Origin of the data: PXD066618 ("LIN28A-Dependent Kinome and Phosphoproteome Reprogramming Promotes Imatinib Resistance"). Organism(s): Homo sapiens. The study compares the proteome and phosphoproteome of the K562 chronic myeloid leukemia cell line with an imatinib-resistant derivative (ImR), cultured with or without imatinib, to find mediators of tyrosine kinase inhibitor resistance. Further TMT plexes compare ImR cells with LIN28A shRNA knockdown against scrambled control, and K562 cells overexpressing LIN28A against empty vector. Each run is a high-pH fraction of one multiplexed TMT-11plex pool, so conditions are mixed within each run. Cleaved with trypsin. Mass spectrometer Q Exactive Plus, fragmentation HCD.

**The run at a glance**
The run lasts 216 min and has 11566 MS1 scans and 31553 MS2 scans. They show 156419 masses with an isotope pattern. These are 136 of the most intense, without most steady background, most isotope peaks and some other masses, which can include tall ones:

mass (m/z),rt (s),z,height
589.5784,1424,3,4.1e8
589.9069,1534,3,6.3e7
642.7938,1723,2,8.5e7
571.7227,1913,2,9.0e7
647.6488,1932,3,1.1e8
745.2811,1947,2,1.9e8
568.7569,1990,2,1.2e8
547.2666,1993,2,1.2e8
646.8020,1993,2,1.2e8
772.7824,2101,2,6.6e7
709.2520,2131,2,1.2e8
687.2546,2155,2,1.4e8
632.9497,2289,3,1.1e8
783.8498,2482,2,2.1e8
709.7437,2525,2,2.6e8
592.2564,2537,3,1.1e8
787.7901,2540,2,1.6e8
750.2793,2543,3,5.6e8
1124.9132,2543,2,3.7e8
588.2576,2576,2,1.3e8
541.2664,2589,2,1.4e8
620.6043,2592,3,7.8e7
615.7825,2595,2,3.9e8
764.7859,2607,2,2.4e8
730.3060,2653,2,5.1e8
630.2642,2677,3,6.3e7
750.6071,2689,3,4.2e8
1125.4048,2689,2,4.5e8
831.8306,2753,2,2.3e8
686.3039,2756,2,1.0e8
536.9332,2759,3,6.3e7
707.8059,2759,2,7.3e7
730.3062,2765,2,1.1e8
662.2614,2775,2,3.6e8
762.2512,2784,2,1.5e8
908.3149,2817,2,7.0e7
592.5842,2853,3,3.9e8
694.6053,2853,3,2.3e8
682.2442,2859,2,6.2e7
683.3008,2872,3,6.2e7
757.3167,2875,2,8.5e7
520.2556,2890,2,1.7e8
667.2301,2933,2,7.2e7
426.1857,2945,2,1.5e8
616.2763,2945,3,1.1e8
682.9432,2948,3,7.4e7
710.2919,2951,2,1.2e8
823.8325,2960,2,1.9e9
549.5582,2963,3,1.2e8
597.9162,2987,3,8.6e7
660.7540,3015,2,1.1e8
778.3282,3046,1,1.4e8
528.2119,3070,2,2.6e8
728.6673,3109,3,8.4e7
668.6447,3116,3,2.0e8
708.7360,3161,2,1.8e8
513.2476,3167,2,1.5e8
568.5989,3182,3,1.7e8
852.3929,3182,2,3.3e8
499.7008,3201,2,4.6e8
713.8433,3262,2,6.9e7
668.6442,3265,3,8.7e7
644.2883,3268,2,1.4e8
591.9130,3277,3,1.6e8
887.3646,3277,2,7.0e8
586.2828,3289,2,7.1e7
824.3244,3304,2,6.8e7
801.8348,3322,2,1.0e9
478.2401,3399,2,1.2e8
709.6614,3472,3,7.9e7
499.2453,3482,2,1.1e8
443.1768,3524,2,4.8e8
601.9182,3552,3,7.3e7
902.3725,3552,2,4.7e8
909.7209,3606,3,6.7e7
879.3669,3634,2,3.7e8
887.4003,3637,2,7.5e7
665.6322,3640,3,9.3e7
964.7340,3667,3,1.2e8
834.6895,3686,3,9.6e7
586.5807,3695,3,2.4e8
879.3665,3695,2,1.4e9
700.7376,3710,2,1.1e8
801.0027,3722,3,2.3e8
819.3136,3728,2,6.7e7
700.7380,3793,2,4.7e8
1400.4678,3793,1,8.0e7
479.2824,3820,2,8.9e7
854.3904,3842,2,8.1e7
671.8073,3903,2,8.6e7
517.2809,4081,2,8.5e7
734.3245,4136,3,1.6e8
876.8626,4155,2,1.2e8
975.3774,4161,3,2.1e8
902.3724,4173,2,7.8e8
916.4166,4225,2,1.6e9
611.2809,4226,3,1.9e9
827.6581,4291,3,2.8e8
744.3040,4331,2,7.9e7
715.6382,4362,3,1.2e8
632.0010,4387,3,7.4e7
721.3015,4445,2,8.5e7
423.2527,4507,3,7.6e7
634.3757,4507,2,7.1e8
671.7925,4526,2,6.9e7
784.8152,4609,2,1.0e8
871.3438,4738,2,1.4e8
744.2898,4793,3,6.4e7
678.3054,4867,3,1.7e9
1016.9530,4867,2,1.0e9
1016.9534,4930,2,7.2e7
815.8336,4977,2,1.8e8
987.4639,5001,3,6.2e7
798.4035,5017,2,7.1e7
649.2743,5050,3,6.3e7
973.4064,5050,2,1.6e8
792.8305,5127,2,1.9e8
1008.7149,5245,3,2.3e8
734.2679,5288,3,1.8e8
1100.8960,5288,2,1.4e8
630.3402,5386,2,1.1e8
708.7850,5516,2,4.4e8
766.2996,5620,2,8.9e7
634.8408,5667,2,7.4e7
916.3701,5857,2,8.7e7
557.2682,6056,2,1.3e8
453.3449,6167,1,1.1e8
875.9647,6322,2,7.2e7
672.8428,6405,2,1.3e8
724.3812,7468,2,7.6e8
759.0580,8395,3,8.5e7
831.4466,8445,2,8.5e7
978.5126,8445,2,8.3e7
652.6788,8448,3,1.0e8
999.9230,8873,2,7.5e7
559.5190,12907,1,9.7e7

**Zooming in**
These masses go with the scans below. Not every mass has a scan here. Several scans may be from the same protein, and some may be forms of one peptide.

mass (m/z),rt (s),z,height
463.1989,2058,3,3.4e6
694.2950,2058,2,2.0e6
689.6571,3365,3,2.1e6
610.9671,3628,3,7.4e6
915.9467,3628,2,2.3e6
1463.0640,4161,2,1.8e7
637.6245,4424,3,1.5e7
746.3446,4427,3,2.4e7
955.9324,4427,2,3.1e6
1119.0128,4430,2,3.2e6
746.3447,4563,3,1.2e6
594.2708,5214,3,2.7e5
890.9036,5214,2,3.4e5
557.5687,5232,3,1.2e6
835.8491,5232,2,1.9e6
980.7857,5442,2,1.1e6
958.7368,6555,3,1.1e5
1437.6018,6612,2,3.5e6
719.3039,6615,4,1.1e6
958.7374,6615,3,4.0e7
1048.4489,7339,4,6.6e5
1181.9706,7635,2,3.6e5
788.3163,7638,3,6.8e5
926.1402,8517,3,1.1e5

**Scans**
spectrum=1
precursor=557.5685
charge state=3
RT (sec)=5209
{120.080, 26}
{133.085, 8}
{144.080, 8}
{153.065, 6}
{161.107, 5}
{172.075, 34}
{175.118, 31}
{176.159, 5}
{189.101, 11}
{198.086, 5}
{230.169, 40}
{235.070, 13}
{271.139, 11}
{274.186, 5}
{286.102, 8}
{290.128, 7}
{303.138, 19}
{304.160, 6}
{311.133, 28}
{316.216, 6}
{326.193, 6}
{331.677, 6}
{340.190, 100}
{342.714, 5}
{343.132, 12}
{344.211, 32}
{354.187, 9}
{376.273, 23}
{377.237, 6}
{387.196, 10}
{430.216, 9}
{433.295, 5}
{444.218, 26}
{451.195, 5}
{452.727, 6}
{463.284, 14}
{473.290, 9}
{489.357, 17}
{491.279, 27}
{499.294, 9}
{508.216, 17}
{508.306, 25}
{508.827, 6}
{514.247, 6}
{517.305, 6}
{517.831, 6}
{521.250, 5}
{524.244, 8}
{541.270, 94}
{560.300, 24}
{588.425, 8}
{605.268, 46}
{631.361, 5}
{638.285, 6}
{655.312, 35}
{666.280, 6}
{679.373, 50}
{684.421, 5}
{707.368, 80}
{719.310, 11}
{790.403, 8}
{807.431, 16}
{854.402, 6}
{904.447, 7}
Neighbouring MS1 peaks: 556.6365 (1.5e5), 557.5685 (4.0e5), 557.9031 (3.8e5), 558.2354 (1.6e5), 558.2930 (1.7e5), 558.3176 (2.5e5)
Possible sequences:
* (+229.16)-NFS(+79.97)FM(+15.99)NPGM(+15.99)ER [0.99]
Annotated peaks: 120.080 F immonium, 175.118 y1, 230.169 whole tag, 271.139 y5-CH4SO^2+, 303.138 y5^2+, 304.160 y2, 316.216 a1, 344.211 b1, 387.196 y3-CH4SO, 444.218 y4-CH4SO, 451.195 y3, 463.284 a2, 491.279 b2, 508.216 y4, 541.270 y5-CH4SO, 560.300 b3-H3PO4, 605.268 y5, 655.312 y6-CH4SO, 707.368 b4-H3PO4, 719.310 y6, 854.402 b5-H3PO4

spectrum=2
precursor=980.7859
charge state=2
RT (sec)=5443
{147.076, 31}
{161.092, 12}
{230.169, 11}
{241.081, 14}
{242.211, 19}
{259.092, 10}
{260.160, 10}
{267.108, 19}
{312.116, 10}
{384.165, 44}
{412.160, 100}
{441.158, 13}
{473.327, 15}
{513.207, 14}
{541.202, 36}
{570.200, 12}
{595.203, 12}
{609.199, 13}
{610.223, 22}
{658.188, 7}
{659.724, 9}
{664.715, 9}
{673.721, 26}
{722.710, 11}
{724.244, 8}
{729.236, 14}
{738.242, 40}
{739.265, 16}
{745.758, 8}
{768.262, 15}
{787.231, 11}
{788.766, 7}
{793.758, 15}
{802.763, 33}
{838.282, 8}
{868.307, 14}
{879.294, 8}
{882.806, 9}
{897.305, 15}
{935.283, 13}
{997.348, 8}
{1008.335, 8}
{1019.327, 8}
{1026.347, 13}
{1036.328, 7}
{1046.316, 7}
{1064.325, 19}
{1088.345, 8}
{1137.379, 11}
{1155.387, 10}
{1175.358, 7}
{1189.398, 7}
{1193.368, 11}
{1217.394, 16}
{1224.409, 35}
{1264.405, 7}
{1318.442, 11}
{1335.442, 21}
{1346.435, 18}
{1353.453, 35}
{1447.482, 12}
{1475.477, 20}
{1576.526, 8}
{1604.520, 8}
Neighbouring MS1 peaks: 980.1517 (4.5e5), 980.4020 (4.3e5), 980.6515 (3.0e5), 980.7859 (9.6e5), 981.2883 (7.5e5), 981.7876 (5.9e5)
Possible sequences: no reliable match

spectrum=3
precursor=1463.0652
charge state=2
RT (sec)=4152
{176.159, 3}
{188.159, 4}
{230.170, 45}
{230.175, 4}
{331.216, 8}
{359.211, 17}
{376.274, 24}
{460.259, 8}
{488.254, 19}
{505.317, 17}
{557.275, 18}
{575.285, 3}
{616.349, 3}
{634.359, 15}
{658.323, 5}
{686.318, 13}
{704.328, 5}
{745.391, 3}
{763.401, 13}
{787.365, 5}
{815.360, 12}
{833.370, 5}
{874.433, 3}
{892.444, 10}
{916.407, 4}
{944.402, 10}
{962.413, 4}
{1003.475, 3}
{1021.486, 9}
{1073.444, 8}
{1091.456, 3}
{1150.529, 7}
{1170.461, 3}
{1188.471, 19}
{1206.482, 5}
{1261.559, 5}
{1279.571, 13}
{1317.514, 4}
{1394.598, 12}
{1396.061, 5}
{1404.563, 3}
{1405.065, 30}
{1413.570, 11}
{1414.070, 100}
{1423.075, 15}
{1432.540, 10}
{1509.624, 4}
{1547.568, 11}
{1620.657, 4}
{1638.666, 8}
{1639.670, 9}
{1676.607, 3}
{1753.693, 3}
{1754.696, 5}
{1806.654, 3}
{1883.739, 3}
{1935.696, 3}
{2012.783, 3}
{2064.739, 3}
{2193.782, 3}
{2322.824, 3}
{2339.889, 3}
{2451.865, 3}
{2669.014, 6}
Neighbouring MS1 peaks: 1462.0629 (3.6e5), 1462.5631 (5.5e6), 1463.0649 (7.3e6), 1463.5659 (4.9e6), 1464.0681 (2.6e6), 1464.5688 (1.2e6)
Possible sequences:
* (+229.16)-EES(+79.97)EEEEDEDDEEEEEEEK(+229.16) isolated at M+1 [0.99]
Annotated peaks: 230.170 whole tag, 331.216 a1, 359.211 b1, 376.274 y1, 460.259 a2, 488.254 b2, 505.317 y2, 557.275 b3-H3PO4, 616.349 y3-H2O, 634.359 y3, 686.318 b4-H3PO4, 745.391 y4-H2O, 763.401 y4, 815.360 b5-H3PO4, 874.433 y5-H2O, 892.444 y5, 944.402 b6-H3PO4, 1003.475 y6-H2O, 1021.486 y6, 1073.444 b7-H3PO4, 1150.529 y7, 1188.471 b8-H3PO4, 1261.559 y8-H2O, 1279.571 y8, 1317.514 b9-H3PO4, 1394.598 y9, 1413.570 p-H3PO4^2+, 1414.070 p-H3PO4^2+ iso1, 1432.540 b10-H3PO4, 1509.624 y10, 1547.568 b11-H3PO4, 1620.657 y11-H2O, 1638.666 y11, 1639.670 y11 iso1, 1676.607 b12-H3PO4, 1753.693 y12, 1754.696 y12 iso1

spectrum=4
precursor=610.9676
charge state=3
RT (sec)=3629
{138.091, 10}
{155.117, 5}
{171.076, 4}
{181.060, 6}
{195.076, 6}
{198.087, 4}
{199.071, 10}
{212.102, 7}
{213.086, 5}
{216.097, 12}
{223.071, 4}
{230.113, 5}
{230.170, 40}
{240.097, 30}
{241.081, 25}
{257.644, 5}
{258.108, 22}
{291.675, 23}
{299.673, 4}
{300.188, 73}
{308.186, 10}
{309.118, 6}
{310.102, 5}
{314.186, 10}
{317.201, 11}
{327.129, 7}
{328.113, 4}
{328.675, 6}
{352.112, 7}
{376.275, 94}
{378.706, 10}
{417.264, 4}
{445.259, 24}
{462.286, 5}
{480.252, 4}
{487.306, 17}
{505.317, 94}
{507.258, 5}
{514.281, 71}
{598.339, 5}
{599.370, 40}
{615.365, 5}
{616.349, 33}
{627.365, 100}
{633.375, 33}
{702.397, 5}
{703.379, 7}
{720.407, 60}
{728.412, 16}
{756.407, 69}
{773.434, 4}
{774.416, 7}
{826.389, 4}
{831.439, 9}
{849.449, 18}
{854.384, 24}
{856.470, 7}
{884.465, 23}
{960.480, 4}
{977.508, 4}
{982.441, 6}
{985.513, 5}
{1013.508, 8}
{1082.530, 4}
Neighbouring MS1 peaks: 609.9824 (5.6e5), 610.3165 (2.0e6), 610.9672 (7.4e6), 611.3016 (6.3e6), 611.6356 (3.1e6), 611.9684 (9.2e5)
Possible sequences:
* (+229.16)-SQS(+79.97)IEQESQEK(+229.16) [0.99]
Annotated peaks: 198.087 internal SQ-H2O, 216.097 internal SQ, 230.113 internal EQ-CO, 230.170 whole tag, 240.097 internal EQ-H2O, 258.108 internal EQ, 308.186 y3-H2O^2+, 317.201 b1, 376.275 y1, 417.264 a2, 445.259 b2, 480.252 y6-H2O^2+, 487.306 y2-H2O, 505.317 y2, 514.281 b3-H3PO4, 615.365 y3-H2O, 616.349 y3-NH3, 627.365 b4-H3PO4, 633.375 y3, 702.397 y4-H2O, 703.379 y4-NH3, 720.407 y4, 756.407 b5-H3PO4, 826.389 a5, 831.439 y5-H2O, 849.449 y5, 854.384 b5, 884.465 b6-H3PO4, 960.480 y6-NH3, 977.508 y6, 982.441 b6, 1013.508 b7-H3PO4

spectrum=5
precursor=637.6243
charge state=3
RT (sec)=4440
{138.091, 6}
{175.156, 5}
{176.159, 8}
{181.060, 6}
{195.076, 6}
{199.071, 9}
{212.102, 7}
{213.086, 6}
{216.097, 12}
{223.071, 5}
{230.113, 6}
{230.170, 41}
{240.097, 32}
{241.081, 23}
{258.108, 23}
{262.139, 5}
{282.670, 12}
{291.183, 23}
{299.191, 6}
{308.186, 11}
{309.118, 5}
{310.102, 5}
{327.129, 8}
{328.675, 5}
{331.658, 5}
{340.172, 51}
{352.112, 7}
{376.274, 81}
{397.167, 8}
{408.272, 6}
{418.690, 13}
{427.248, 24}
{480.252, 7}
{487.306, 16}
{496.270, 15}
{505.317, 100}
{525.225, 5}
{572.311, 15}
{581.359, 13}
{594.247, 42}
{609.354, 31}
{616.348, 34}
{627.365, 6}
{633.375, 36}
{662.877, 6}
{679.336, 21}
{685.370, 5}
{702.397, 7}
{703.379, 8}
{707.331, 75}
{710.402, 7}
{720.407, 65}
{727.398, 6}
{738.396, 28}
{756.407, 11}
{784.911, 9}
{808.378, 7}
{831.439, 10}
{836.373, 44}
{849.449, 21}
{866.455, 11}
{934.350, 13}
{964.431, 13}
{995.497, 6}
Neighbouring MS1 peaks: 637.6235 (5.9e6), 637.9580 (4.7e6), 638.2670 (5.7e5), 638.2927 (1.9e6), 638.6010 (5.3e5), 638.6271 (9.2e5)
Against scan 4, the neutral mass is about 79.97 Da heavier. The peaks in common include that scan's y1, y2, y3, y4 and y5. Moved by the same mass: that scan's b1 to 397.167, b2 to 525.225, b5 to 934.350.
Possible sequences:
* (+229.16)-S(+79.97)QS(+79.97)IEQESQEK(+229.16) [0.99]
Annotated peaks: 216.097 internal SQ, 230.113 internal EQ-CO, 230.170 whole tag, 240.097 internal EQ-H2O, 258.108 internal EQ, 308.186 y3-H2O^2+, 376.274 y1, 397.167 b1, 427.248 b2-H3PO4, 480.252 y6-H2O^2+, 487.306 y2-H2O, 505.317 y2, 525.225 b2, 594.247 b3-H3PO4, 616.348 y3-NH3, 633.375 y3, 702.397 y4-H2O, 703.379 y4-NH3, 707.331 b4-H3PO4, 720.407 y4, 831.439 y5-H2O, 836.373 b5-H3PO4, 849.449 y5, 934.350 b5, 964.431 b6-H3PO4

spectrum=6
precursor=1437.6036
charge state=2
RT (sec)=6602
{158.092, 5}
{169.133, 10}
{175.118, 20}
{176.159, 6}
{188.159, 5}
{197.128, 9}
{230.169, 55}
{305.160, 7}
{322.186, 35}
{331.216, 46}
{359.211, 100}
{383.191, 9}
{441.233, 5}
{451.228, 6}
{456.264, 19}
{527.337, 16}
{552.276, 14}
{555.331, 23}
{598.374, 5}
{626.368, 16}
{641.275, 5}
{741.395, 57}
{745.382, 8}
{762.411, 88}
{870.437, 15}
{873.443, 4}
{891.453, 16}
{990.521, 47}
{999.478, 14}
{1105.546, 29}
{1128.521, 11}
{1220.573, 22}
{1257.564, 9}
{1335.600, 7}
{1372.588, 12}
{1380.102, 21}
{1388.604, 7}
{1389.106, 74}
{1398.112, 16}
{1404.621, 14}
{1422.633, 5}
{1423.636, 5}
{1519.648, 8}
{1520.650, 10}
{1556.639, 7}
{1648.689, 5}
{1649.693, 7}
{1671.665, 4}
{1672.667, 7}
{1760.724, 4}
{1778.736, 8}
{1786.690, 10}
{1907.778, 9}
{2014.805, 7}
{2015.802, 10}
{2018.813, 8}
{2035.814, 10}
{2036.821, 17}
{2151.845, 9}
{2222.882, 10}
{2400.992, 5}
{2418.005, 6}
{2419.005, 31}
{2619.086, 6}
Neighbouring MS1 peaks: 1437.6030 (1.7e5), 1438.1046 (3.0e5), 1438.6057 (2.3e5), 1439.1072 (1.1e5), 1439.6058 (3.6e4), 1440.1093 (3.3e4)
Possible sequences:
* (+229.16)-EPVADEEEEDS(+79.97)DDDVEPITEFR [0.99]
Annotated peaks: 158.092 y1-NH3, 169.133 internal PV-CO, 175.118 y1, 197.128 internal PV, 230.169 whole tag, 305.160 y2-NH3, 322.186 y2, 331.216 a1, 359.211 b1, 383.191 internal PVAD, 441.233 internal EPIT, 451.228 y3, 456.264 b2, 527.337 a3, 552.276 y4, 555.331 b3, 598.374 a4, 626.368 b4, 641.275 internal PVADEE, 741.395 b5, 745.382 y6-NH3, 762.411 y6, 870.437 b6, 873.443 y7-H2O, 891.453 y7, 990.521 y8, 999.478 b7, 1105.546 y9, 1128.521 b8, 1220.573 y10, 1257.564 b9, 1335.600 y11, 1372.588 b10, 1388.604 p-H3PO4^2+, 1404.621 y12-H3PO4, 1519.648 y13-H3PO4, 1520.650 y13-H3PO4 iso1, 1556.639 b12-H3PO4, 1648.689 y14-H3PO4, 1649.693 y14-H3PO4 iso1, 1671.665 b13-H3PO4, 1672.667 b13-H3PO4 iso1, 1786.690 b14-H3PO4, 2014.805 b16-H3PO4, 2015.802 b16-H3PO4 iso1, 2035.814 y17-H3PO4, 2036.821 y17-H3PO4 iso1, 2418.005 y21-H3PO4

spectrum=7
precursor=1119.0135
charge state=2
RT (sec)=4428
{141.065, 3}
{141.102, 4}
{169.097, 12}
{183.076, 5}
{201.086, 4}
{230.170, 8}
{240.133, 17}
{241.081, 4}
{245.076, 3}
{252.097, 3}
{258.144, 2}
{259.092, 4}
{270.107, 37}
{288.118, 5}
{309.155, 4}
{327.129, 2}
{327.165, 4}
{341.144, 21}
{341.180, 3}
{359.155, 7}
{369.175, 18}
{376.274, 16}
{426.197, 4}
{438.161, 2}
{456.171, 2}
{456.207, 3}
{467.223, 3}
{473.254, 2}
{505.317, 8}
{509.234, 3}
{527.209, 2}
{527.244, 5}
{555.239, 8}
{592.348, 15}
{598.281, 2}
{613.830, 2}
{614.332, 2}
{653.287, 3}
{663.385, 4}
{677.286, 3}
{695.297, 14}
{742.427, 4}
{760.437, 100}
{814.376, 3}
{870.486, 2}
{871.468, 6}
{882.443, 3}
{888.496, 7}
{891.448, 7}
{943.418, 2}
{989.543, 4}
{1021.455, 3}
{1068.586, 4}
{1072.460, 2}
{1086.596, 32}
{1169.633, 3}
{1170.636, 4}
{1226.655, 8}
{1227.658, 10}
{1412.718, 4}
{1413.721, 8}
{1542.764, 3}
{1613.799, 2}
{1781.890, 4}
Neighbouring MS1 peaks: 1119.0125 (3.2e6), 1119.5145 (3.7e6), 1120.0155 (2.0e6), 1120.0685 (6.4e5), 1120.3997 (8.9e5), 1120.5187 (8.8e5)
Possible sequences:
* (+42.01)-SASAPAAEGEGT(+79.97)PTQPASEK(+229.16) [0.99]
Annotated peaks: 141.102 internal AP-CO, 169.097 internal AP, 183.076 b2-H2O, 201.086 b2, 230.170 whole tag, 240.133 internal APA, 270.107 b3-H2O, 288.118 b3, 309.155 internal PTQ-H2O, 327.165 internal PTQ, 341.144 b4-H2O, 359.155 b4, 369.175 internal PAAE, 376.274 y1, 426.197 internal PAAEG, 456.207 b5, 505.317 y2, 509.234 b6-H2O, 527.244 b6, 555.239 internal PAAEGE, 592.348 y3, 598.281 b7, 613.830 y10-H3PO4^2+, 614.332 y10-H3PO4^2+ iso1, 663.385 y4, 742.427 y5-H2O, 760.437 y5, 870.486 y6-H2O, 871.468 y6-NH3, 888.496 y6, 989.543 y7, 1068.586 y8-H2O, 1086.596 y8, 1169.633 y9-H3PO4, 1170.636 y9-H3PO4 iso1, 1226.655 y10-H3PO4, 1227.658 y10-H3PO4 iso1, 1412.718 y12-H3PO4

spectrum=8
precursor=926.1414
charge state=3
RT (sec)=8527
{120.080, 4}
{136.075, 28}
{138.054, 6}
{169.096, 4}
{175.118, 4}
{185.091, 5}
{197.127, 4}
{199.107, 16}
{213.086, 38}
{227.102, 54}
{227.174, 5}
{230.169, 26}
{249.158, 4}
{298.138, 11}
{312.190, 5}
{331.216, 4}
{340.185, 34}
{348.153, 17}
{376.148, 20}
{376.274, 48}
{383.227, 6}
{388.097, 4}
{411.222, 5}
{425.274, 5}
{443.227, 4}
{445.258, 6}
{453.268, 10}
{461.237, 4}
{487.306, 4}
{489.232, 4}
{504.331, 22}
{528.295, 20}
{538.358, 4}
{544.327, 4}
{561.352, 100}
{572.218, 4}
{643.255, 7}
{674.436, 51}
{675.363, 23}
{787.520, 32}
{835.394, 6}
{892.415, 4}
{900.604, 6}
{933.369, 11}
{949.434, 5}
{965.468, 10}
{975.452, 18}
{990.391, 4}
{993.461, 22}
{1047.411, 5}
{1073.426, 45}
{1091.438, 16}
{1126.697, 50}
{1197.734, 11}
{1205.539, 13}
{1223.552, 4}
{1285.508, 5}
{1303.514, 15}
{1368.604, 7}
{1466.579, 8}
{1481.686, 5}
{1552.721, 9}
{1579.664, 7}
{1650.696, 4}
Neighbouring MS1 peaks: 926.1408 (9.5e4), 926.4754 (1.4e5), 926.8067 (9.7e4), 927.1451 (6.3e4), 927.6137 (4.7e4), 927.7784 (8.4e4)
Possible sequences:
* (+229.16)-TNT(+79.97)FC(+57.02)GTPDYIAPEILLGQK(+229.16) [0.99]
Annotated peaks: 120.080 F immonium, 136.075 Y immonium, 169.096 internal AP, 185.091 internal PD-CO, 199.107 internal TP, 213.086 internal PD, 227.102 internal PE, 227.174 internal IL, 230.169 whole tag, 298.138 internal APE, 331.216 b1, 340.185 internal PEI, 376.148 internal PDY, 376.274 y1, 411.222 internal IAPE, 445.258 b2, 453.268 internal PEIL, 487.306 y2-NH3, 489.232 internal PDYI, 504.331 y2, 528.295 b3-H3PO4, 544.327 y3-NH3, 561.352 y3, 674.436 y4, 675.363 b4-H3PO4, 787.520 y5, 835.394 b5-H3PO4, 892.415 b6-H3PO4, 900.604 y6, 933.369 b5, 990.391 b6, 993.461 b7-H3PO4, 1073.426 b7-H2O, 1091.438 b7, 1126.697 y8, 1197.734 y9, 1205.539 b9-H3PO4, 1285.508 b9-H2O, 1303.514 b9, 1368.604 b10-H3PO4, 1466.579 b10, 1481.686 b11-H3PO4, 1552.721 b12-H3PO4, 1579.664 b11, 1650.696 b12

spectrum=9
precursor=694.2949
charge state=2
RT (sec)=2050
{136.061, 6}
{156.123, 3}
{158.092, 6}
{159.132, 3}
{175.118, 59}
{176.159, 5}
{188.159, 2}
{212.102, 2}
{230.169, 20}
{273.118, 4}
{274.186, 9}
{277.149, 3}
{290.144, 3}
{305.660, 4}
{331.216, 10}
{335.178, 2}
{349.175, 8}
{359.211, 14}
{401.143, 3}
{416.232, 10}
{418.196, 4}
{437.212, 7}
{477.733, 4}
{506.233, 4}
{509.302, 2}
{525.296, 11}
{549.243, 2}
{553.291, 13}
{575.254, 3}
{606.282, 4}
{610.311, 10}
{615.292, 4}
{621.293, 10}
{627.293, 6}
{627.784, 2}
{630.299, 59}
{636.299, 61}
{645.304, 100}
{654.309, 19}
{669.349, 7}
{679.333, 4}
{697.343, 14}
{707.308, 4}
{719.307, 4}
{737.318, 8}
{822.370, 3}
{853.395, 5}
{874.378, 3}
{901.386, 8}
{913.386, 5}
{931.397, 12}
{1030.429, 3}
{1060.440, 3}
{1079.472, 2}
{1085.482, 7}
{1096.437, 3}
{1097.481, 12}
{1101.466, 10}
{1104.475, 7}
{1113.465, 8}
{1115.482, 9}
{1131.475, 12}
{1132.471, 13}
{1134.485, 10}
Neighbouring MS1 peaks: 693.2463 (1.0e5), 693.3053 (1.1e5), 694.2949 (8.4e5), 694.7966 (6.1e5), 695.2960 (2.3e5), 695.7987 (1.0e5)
Possible sequences:
* (+229.16)-EGHGSSS(+79.97)FDR [0.90]
* (+229.16)-EGHGSS(+79.97)SFDR [0.10]
Same sequence; the site is what is uncertain.
Annotated peaks (top candidate): 158.092 y1-NH3, 175.118 y1, 230.169 whole tag, 273.118 y2-NH3, 290.144 y2, 331.216 a1, 349.175 b5^2+, 359.211 b1, 416.232 b2, 437.212 y3, 506.233 y4-H3PO4, 525.296 a3, 553.291 b3, 610.311 b4, 645.304 p-H3PO4^2+, 669.349 a5, 679.333 b5-H2O, 697.343 b5, 737.318 y7-H3PO4, 853.395 b7-H3PO4, 874.378 y8-H3PO4, 931.397 y9-H3PO4, 1115.482 b9-H3PO4

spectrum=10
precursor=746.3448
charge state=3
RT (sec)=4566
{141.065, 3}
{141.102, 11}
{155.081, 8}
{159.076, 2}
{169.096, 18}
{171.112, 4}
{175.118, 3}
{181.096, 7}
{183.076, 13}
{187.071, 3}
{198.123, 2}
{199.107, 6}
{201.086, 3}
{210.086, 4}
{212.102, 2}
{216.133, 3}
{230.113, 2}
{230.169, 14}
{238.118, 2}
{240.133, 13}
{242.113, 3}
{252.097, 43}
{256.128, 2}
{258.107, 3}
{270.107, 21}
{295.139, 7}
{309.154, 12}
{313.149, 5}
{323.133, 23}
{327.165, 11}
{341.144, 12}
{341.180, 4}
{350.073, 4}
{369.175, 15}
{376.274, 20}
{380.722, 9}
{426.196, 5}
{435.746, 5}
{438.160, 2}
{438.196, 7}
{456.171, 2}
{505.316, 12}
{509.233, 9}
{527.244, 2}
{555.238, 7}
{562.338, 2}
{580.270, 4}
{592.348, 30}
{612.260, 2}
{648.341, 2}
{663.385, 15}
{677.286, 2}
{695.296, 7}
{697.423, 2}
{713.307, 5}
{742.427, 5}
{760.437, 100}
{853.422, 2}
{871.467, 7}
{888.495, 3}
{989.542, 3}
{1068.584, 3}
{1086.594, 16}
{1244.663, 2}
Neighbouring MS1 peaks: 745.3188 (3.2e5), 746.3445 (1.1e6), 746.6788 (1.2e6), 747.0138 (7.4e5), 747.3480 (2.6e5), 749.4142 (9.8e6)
The same neutral mass as scan 7, at another charge, but 2 min later. A modification may sit on another residue here, which would move the fragments between the two sites. Shared peaks include that scan's y1, y2, y3, y4, y5, y6, y7 and y8.
Possible sequences:
* (+42.01)-SAS(+79.97)APAAEGEGTPTQPASEK(+229.16) [0.80]
* (+42.01)-S(+79.97)ASAPAAEGEGTPTQPASEK(+229.16) [0.10]
* (+42.01)-SASAPAAEGEGT(+79.97)PTQPASEK(+229.16) [0.05]
Same sequence; the site is what is uncertain.
Annotated peaks (top candidate): 141.065 internal GT-H2O, 141.102 internal AP-CO, 159.076 internal GT, 169.096 internal AP, 171.112 internal TP-CO, 181.096 internal TP-H2O, 183.076 b2-H2O, 187.071 internal EG, 199.107 internal TP, 201.086 b2, 212.102 internal TQ-H2O, 230.113 internal TQ, 230.169 whole tag, 238.118 internal GTP-H2O, 240.133 internal APA, 256.128 internal GTP, 258.107 internal AEG, 270.107 b3-H3PO4, 309.154 internal PTQ-H2O, 327.165 internal PTQ, 341.144 b4-H3PO4, 350.073 b3-H2O, 369.175 internal PAAE, 376.274 y1, 380.722 y5^2+, 426.196 internal PAAEG, 435.746 y6-H2O^2+, 438.196 b5-H3PO4, 505.316 y2, 509.233 b6-H3PO4, 555.238 internal PAAEGE, 580.270 b7-H3PO4, 592.348 y3, 663.385 y4, 742.427 y5-H2O, 760.437 y5, 871.467 y6-NH3, 888.495 y6, 989.542 y7, 1068.584 y8-H2O, 1086.594 y8, 1244.663 y10

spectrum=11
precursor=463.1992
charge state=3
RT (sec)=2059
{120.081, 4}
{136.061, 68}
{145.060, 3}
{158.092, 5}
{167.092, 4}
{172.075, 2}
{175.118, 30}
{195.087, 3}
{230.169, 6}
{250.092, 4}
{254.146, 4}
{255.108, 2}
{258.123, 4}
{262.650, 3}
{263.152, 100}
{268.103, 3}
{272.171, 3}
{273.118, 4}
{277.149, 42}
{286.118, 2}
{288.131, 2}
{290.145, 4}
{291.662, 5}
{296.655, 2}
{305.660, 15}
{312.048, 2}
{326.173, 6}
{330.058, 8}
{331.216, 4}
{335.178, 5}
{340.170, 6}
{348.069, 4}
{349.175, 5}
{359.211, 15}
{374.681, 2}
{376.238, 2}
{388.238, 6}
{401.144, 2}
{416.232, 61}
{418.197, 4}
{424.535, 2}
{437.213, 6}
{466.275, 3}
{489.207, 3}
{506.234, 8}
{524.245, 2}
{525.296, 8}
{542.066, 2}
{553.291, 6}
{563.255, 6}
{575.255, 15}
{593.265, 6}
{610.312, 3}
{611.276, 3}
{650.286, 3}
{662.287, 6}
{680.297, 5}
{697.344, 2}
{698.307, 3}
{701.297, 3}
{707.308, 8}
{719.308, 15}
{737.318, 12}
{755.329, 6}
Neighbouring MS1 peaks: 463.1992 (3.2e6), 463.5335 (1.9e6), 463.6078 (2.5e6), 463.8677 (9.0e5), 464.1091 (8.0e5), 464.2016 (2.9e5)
The same neutral mass as scan 9, in a different charge state and at about the same time. A modification may sit on another residue here, which would move the fragments between the two sites. Shared peaks include that scan's b2, b3, b4, b5, b5^2+, y1, y2 and y3.
Possible sequences:
* (+229.16)-EGHGSS(+79.97)SFDR [0.50]
* (+229.16)-EGHGS(+79.97)SSFDR [0.35]
* (+229.16)-EGHGSSS(+79.97)FDR [0.15]
Same sequence; the site is what is uncertain.
Annotated peaks (top candidate): 120.081 F immonium, 145.060 internal GS, 158.092 y1-NH3, 167.092 internal GH-CO, 175.118 y1, 195.087 internal GH, 230.169 whole tag, 273.118 y2-NH3, 277.149 b3^2+, 290.145 y2, 296.655 b4-H2O^2+, 305.660 b4^2+, 331.216 a1, 340.170 b5-H2O^2+, 349.175 b5^2+, 359.211 b1, 388.238 a2, 416.232 b2, 437.213 y3, 506.234 y4-H2O, 524.245 y4, 525.296 a3, 553.291 b3, 593.265 y5-H3PO4, 610.312 b4, 680.297 y6-H3PO4, 697.344 b5, 737.318 y7-H3PO4

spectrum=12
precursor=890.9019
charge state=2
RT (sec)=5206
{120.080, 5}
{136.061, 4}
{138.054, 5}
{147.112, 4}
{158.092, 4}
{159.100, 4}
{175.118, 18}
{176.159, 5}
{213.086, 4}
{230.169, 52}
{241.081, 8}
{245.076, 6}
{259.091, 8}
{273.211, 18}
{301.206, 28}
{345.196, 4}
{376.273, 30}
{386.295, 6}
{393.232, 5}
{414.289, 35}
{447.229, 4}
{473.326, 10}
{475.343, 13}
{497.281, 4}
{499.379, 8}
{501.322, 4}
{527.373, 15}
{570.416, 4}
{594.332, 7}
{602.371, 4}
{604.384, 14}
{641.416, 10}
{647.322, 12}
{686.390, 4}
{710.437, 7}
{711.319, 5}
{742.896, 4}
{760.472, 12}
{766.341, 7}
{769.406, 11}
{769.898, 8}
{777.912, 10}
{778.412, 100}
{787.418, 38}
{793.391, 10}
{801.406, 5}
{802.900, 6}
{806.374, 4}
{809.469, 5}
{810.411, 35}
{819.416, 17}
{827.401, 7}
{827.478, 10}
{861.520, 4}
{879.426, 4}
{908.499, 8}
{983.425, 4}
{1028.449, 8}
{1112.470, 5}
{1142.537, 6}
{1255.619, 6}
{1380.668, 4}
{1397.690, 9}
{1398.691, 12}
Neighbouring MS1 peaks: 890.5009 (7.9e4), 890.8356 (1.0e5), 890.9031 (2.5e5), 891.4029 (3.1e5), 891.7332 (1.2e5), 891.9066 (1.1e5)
Possible sequences:
* (+229.16)-ALINS(+79.97)M(+15.99)DQNM(+15.99)FR [0.99]
Annotated peaks: 120.080 F immonium, 158.092 y1-NH3, 175.118 y1, 230.169 whole tag, 273.211 a1, 301.206 b1, 386.295 a2, 414.289 b2, 499.379 a3, 527.373 b3, 641.416 b4, 647.322 y5-CH4SO, 710.437 b5-H3PO4, 711.319 y5

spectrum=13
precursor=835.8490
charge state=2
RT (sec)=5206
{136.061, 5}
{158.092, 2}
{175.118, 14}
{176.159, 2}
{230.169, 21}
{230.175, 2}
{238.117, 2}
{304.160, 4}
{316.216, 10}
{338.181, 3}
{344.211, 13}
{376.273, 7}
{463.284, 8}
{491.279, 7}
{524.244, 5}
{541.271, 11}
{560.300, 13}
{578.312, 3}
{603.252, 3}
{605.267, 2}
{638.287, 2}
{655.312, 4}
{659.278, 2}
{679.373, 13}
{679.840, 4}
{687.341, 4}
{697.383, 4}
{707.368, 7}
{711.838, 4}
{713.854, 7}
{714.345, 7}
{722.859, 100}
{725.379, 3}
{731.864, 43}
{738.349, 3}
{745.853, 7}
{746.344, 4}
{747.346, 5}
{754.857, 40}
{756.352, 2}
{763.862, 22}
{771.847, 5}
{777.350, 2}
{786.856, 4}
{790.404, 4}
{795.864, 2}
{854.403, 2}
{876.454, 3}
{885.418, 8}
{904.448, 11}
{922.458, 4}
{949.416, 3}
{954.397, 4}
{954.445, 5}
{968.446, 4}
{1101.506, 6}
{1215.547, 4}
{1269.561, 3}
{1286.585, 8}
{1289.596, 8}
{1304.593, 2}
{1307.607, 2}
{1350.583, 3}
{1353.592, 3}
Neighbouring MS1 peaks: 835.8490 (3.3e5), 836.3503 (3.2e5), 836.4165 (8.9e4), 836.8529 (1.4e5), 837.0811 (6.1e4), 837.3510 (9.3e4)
Same neutral mass as scan 1, at another charge and at about the same time. Shared peaks include that scan's b1, b2, y1, y2 and y5.
Possible sequences:
* (+229.16)-NFS(+79.97)FM(+15.99)NPGM(+15.99)ER [0.98]
Annotated peaks: 158.092 y1-NH3, 175.118 y1, 230.169 whole tag, 304.160 y2, 316.216 a1, 344.211 b1, 463.284 a2, 491.279 b2, 541.271 y5-CH4SO, 560.300 b3-H3PO4, 605.267 y5, 655.312 y6-CH4SO, 707.368 b4-H3PO4, 786.856 p-H3PO4^2+, 854.403 b5-H3PO4, 949.416 y8-CH4SO, 968.446 b6-H3PO4, 1269.561 b9-H3PO4

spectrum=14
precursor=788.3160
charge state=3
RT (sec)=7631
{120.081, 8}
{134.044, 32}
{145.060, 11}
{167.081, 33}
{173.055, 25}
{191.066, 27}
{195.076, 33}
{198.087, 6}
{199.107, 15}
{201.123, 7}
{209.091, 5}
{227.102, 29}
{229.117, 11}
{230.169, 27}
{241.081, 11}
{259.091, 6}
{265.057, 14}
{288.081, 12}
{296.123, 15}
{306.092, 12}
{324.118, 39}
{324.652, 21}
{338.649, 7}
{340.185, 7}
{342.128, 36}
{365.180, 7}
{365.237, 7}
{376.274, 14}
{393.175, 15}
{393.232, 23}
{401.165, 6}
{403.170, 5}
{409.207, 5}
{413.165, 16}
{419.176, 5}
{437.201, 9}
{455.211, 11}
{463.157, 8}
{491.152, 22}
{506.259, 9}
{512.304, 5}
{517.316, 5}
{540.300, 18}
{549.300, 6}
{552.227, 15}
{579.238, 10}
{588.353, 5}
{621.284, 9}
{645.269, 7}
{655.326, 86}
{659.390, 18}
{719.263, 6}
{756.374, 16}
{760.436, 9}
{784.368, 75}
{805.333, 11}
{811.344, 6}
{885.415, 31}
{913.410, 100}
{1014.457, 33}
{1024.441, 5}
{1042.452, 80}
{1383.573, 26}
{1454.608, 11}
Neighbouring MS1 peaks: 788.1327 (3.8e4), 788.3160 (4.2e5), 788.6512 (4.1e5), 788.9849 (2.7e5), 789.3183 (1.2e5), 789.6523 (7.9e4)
Possible sequences:
* (+229.16)-YFDEEEPEDAPS(+79.97)PELDGD [0.99]
Annotated peaks: 120.081 F immonium, 134.044 y1, 173.055 y2-H2O, 191.066 y2, 199.107 internal EP-CO, 201.123 internal LD-CO, 209.091 internal EP-H2O, 227.102 internal EP, 229.117 internal LD, 230.169 whole tag, 241.081 internal EE-H2O, 259.091 internal EE, 265.057 internal PS(+79.97), 288.081 y3-H2O, 306.092 y3, 324.118 internal PED-H2O, 340.185 internal PEL, 342.128 internal PED, 365.237 a1, 393.232 b1, 401.165 y4-H2O, 413.165 internal PEDA, 419.176 y4, 455.211 internal PELD, 491.152 internal PS(+79.97)PE, 512.304 a2, 540.300 b2, 645.269 y6, 655.326 b3, 719.263 internal PS(+79.97)PELD, 756.374 a4, 784.368 b4, 811.344 y8-H3PO4, 885.415 a5, 913.410 b5, 1014.457 a6, 1024.441 b6-H2O, 1042.452 b6, 1383.573 b9, 1454.608 b10

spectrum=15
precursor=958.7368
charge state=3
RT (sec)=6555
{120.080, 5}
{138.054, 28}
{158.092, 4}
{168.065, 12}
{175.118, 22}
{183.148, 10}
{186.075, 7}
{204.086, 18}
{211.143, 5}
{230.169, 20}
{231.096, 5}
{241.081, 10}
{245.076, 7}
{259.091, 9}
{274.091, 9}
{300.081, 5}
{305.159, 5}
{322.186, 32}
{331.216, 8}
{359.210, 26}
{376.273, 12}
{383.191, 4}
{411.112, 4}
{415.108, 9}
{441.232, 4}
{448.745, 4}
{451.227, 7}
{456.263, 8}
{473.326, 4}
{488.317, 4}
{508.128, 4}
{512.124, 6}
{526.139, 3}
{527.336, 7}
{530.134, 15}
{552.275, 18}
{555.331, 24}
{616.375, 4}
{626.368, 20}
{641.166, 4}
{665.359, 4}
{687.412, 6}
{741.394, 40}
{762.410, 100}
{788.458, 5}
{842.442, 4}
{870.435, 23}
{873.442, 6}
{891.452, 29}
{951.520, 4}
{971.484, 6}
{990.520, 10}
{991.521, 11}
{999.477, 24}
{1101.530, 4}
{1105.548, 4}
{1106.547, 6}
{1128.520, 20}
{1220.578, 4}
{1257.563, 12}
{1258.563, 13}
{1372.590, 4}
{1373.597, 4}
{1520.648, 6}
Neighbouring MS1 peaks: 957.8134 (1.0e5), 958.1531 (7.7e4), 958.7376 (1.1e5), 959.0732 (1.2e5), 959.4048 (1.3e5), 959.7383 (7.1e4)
Same neutral mass as scan 6, at another charge. Shared peaks include scan 6's y2, y3, y4, y6, y7, y8, y9 and y10.
Possible sequences:
* (+229.16)-EPVADEEEEDS(+79.97)DDDVEPITEFR [0.99]
Annotated peaks: 120.080 F immonium, 158.092 y1-NH3, 175.118 y1, 183.148 internal PI-CO, 211.143 internal PI, 230.169 whole tag, 231.096 internal TE, 241.081 internal EE-H2O, 245.076 internal DE, 259.091 internal EE, 305.159 y2-NH3, 322.186 y2, 331.216 a1, 359.210 b1, 383.191 internal PVAD, 441.232 internal EPIT, 451.227 y3, 456.263 b2, 527.336 a3, 552.275 y4, 555.331 b3, 626.368 b4, 665.359 y5, 741.394 b5, 762.410 y6, 842.442 a6, 870.435 b6, 873.442 y7-H2O, 891.452 y7, 971.484 a7, 990.520 y8, 991.521 y8 iso1, 999.477 b7, 1105.548 y9, 1128.520 b8, 1220.578 y10, 1257.563 b9, 1258.563 b9 iso1, 1372.590 b10, 1373.597 b10 iso1

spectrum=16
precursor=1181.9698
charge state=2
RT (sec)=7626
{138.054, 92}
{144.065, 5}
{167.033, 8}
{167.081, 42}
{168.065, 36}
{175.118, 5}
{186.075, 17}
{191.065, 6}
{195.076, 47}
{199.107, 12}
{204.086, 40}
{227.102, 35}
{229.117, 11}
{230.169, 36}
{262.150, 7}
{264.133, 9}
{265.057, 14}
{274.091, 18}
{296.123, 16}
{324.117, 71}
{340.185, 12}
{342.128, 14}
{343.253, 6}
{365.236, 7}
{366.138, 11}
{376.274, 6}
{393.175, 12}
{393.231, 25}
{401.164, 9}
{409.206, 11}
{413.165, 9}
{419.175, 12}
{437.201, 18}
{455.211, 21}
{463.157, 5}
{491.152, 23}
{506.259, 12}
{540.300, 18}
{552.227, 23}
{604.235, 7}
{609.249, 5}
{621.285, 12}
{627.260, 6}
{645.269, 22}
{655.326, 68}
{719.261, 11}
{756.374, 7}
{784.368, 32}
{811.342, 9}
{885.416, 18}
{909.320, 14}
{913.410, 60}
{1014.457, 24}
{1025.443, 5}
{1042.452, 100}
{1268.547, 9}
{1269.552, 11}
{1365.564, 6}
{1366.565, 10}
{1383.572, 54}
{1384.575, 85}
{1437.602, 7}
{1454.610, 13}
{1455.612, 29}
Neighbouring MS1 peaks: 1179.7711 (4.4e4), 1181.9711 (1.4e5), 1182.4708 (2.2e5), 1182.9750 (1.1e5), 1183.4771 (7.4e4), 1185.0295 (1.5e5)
Same neutral mass as scan 14, at another charge and at about the same time. The peaks in common include scan 14's b4, b5, b6, b9, b10, y2, y4 and y6.
Possible sequences:
* (+229.16)-YFDEEEPEDAPS(+79.97)PELDGD [0.99]
Annotated peaks: 191.065 y2, 230.169 whole tag, 324.117 internal PED-H2O, 340.185 internal PEL, 342.128 internal PED, 365.236 a1, 393.231 b1, 401.164 y4-H2O, 413.165 internal PEDA, 419.175 y4, 455.211 internal PELD, 491.152 internal PS(+79.97)PE, 540.300 b2, 604.235 internal PS(+79.97)PEL, 627.260 y6-H2O, 645.269 y6, 655.326 b3, 719.261 internal PS(+79.97)PELD, 756.374 a4, 784.368 b4, 811.342 y8-H3PO4, 885.416 a5, 909.320 y8, 913.410 b5, 1014.457 a6, 1042.452 b6, 1268.547 b8, 1269.552 b8 iso1, 1365.564 b9-H2O, 1366.565 b9-H2O iso1, 1383.572 b9, 1384.575 b9 iso1, 1454.610 b10

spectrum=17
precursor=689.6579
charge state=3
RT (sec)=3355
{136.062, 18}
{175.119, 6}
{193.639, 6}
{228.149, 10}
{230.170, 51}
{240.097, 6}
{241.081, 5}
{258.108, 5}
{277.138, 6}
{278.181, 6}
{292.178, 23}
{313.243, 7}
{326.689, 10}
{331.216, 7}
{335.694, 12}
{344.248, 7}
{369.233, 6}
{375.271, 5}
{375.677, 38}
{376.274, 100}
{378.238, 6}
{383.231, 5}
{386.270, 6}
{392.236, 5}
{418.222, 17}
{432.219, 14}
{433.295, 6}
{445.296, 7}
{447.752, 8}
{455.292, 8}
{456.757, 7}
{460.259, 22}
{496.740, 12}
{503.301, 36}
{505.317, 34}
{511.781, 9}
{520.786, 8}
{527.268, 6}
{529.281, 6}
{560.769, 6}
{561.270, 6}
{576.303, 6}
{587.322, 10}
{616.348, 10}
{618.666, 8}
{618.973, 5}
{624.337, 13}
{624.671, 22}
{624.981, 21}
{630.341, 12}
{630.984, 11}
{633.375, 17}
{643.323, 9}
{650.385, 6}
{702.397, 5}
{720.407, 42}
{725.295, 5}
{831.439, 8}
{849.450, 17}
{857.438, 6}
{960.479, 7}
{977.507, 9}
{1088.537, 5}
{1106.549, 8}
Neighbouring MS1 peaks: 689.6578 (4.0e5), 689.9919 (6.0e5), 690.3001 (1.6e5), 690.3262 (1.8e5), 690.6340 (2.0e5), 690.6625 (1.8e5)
Against scan 5, the neutral mass is about 156.10 Da heavier. Shared peaks include that scan's y1, y2, y3, y4 and y5.
Possible sequences:
* (+229.16)-RS(+79.97)QS(+79.97)IEQESQEK(+229.16) [0.99]
Annotated peaks: 193.639 b1^2+, 228.149 b2-H3PO4^2+, 230.170 whole tag, 240.097 internal EQ-H2O, 258.108 internal EQ, 277.138 b2^2+, 292.178 b3-H3PO4^2+, 375.677 b4-H3PO4^2+, 376.274 y1, 386.270 b1, 432.219 b5-H3PO4^2+, 455.292 b2-H3PO4, 496.740 b6-H3PO4^2+, 505.317 y2, 560.769 b7-H3PO4^2+, 561.270 b7-H3PO4^2+ iso1, 616.348 y3-NH3, 633.375 y3, 702.397 y4-H2O, 720.407 y4, 831.439 y5-H2O, 849.450 y5, 960.479 y6-NH3, 977.507 y6, 1088.537 y7-H2O, 1106.549 y7

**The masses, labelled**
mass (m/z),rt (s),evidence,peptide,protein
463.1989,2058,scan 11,(+229.16)-EGHGSS(+79.97)SFDR (site uncertain),PRPF38B
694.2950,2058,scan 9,(+229.16)-EGHGSSS(+79.97)FDR (site uncertain),PRPF38B
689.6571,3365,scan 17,(+229.16)-RS(+79.97)QS(+79.97)IEQESQEK(+229.16),PRPF38B
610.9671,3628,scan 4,(+229.16)-SQS(+79.97)IEQESQEK(+229.16),PRPF38B
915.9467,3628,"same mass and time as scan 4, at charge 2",(+229.16)-SQS(+79.97)IEQESQEK(+229.16),PRPF38B
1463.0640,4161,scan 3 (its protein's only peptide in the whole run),(+229.16)-EES(+79.97)EEEEDEDDEEEEEEEK(+229.16) isolated at M+1,DEK (rests on one peptide)
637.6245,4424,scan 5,(+229.16)-S(+79.97)QS(+79.97)IEQESQEK(+229.16),PRPF38B
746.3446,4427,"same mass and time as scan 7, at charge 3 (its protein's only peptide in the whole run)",(+42.01)-SASAPAAEGEGT(+79.97)PTQPASEK(+229.16),DEK (rests on one peptide)
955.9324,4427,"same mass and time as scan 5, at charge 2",(+229.16)-S(+79.97)QS(+79.97)IEQESQEK(+229.16),PRPF38B
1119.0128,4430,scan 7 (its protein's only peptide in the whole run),(+42.01)-SASAPAAEGEGT(+79.97)PTQPASEK(+229.16),DEK (rests on one peptide)
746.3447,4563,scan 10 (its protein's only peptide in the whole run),(+42.01)-SAS(+79.97)APAAEGEGTPTQPASEK(+229.16) (site uncertain),DEK (rests on one peptide)
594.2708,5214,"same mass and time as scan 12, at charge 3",(+229.16)-ALINS(+79.97)M(+15.99)DQNM(+15.99)FR,PRKCQ
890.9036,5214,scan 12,(+229.16)-ALINS(+79.97)M(+15.99)DQNM(+15.99)FR,PRKCQ
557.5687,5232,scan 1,(+229.16)-NFS(+79.97)FM(+15.99)NPGM(+15.99)ER,PRKCQ
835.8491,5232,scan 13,(+229.16)-NFS(+79.97)FM(+15.99)NPGM(+15.99)ER,PRKCQ
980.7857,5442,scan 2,no label,-
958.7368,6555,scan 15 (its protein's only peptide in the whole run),(+229.16)-EPVADEEEEDS(+79.97)DDDVEPITEFR,CLNS1A (rests on one peptide)
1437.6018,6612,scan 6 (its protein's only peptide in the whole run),(+229.16)-EPVADEEEEDS(+79.97)DDDVEPITEFR,CLNS1A (rests on one peptide)
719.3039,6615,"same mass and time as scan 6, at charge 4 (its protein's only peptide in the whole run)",(+229.16)-EPVADEEEEDS(+79.97)DDDVEPITEFR,CLNS1A (rests on one peptide)
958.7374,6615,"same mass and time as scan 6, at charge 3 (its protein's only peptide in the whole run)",(+229.16)-EPVADEEEEDS(+79.97)DDDVEPITEFR,CLNS1A (rests on one peptide)
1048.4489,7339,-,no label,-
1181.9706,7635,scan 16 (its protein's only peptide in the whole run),(+229.16)-YFDEEEPEDAPS(+79.97)PELDGD,CCDC97 (rests on one peptide)
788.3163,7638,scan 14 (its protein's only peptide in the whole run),(+229.16)-YFDEEEPEDAPS(+79.97)PELDGD,CCDC97 (rests on one peptide)
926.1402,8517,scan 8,(+229.16)-TNT(+79.97)FC(+57.02)GTPDYIAPEILLGQK(+229.16),PRKCQ

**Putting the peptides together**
- Scans 1, 8, 12 and 13: 3 peptides of Protein kinase C theta type (PRKCQ, Q04759). These scans cover residues 536-555 and 681-703 of its 706 residues.
- Scans 3, 7 and 10: 2 peptides of Protein DEK (DEK, P35659). These scans cover residues 2-21 and 30-48 of its 375 residues.
- Scans 4, 5, 9, 11 and 17: 3 peptides of Pre-mRNA-splicing factor 38B (PRPF38B, Q5VTL8). These scans cover residues 284-293 and 526-537 of its 546 residues.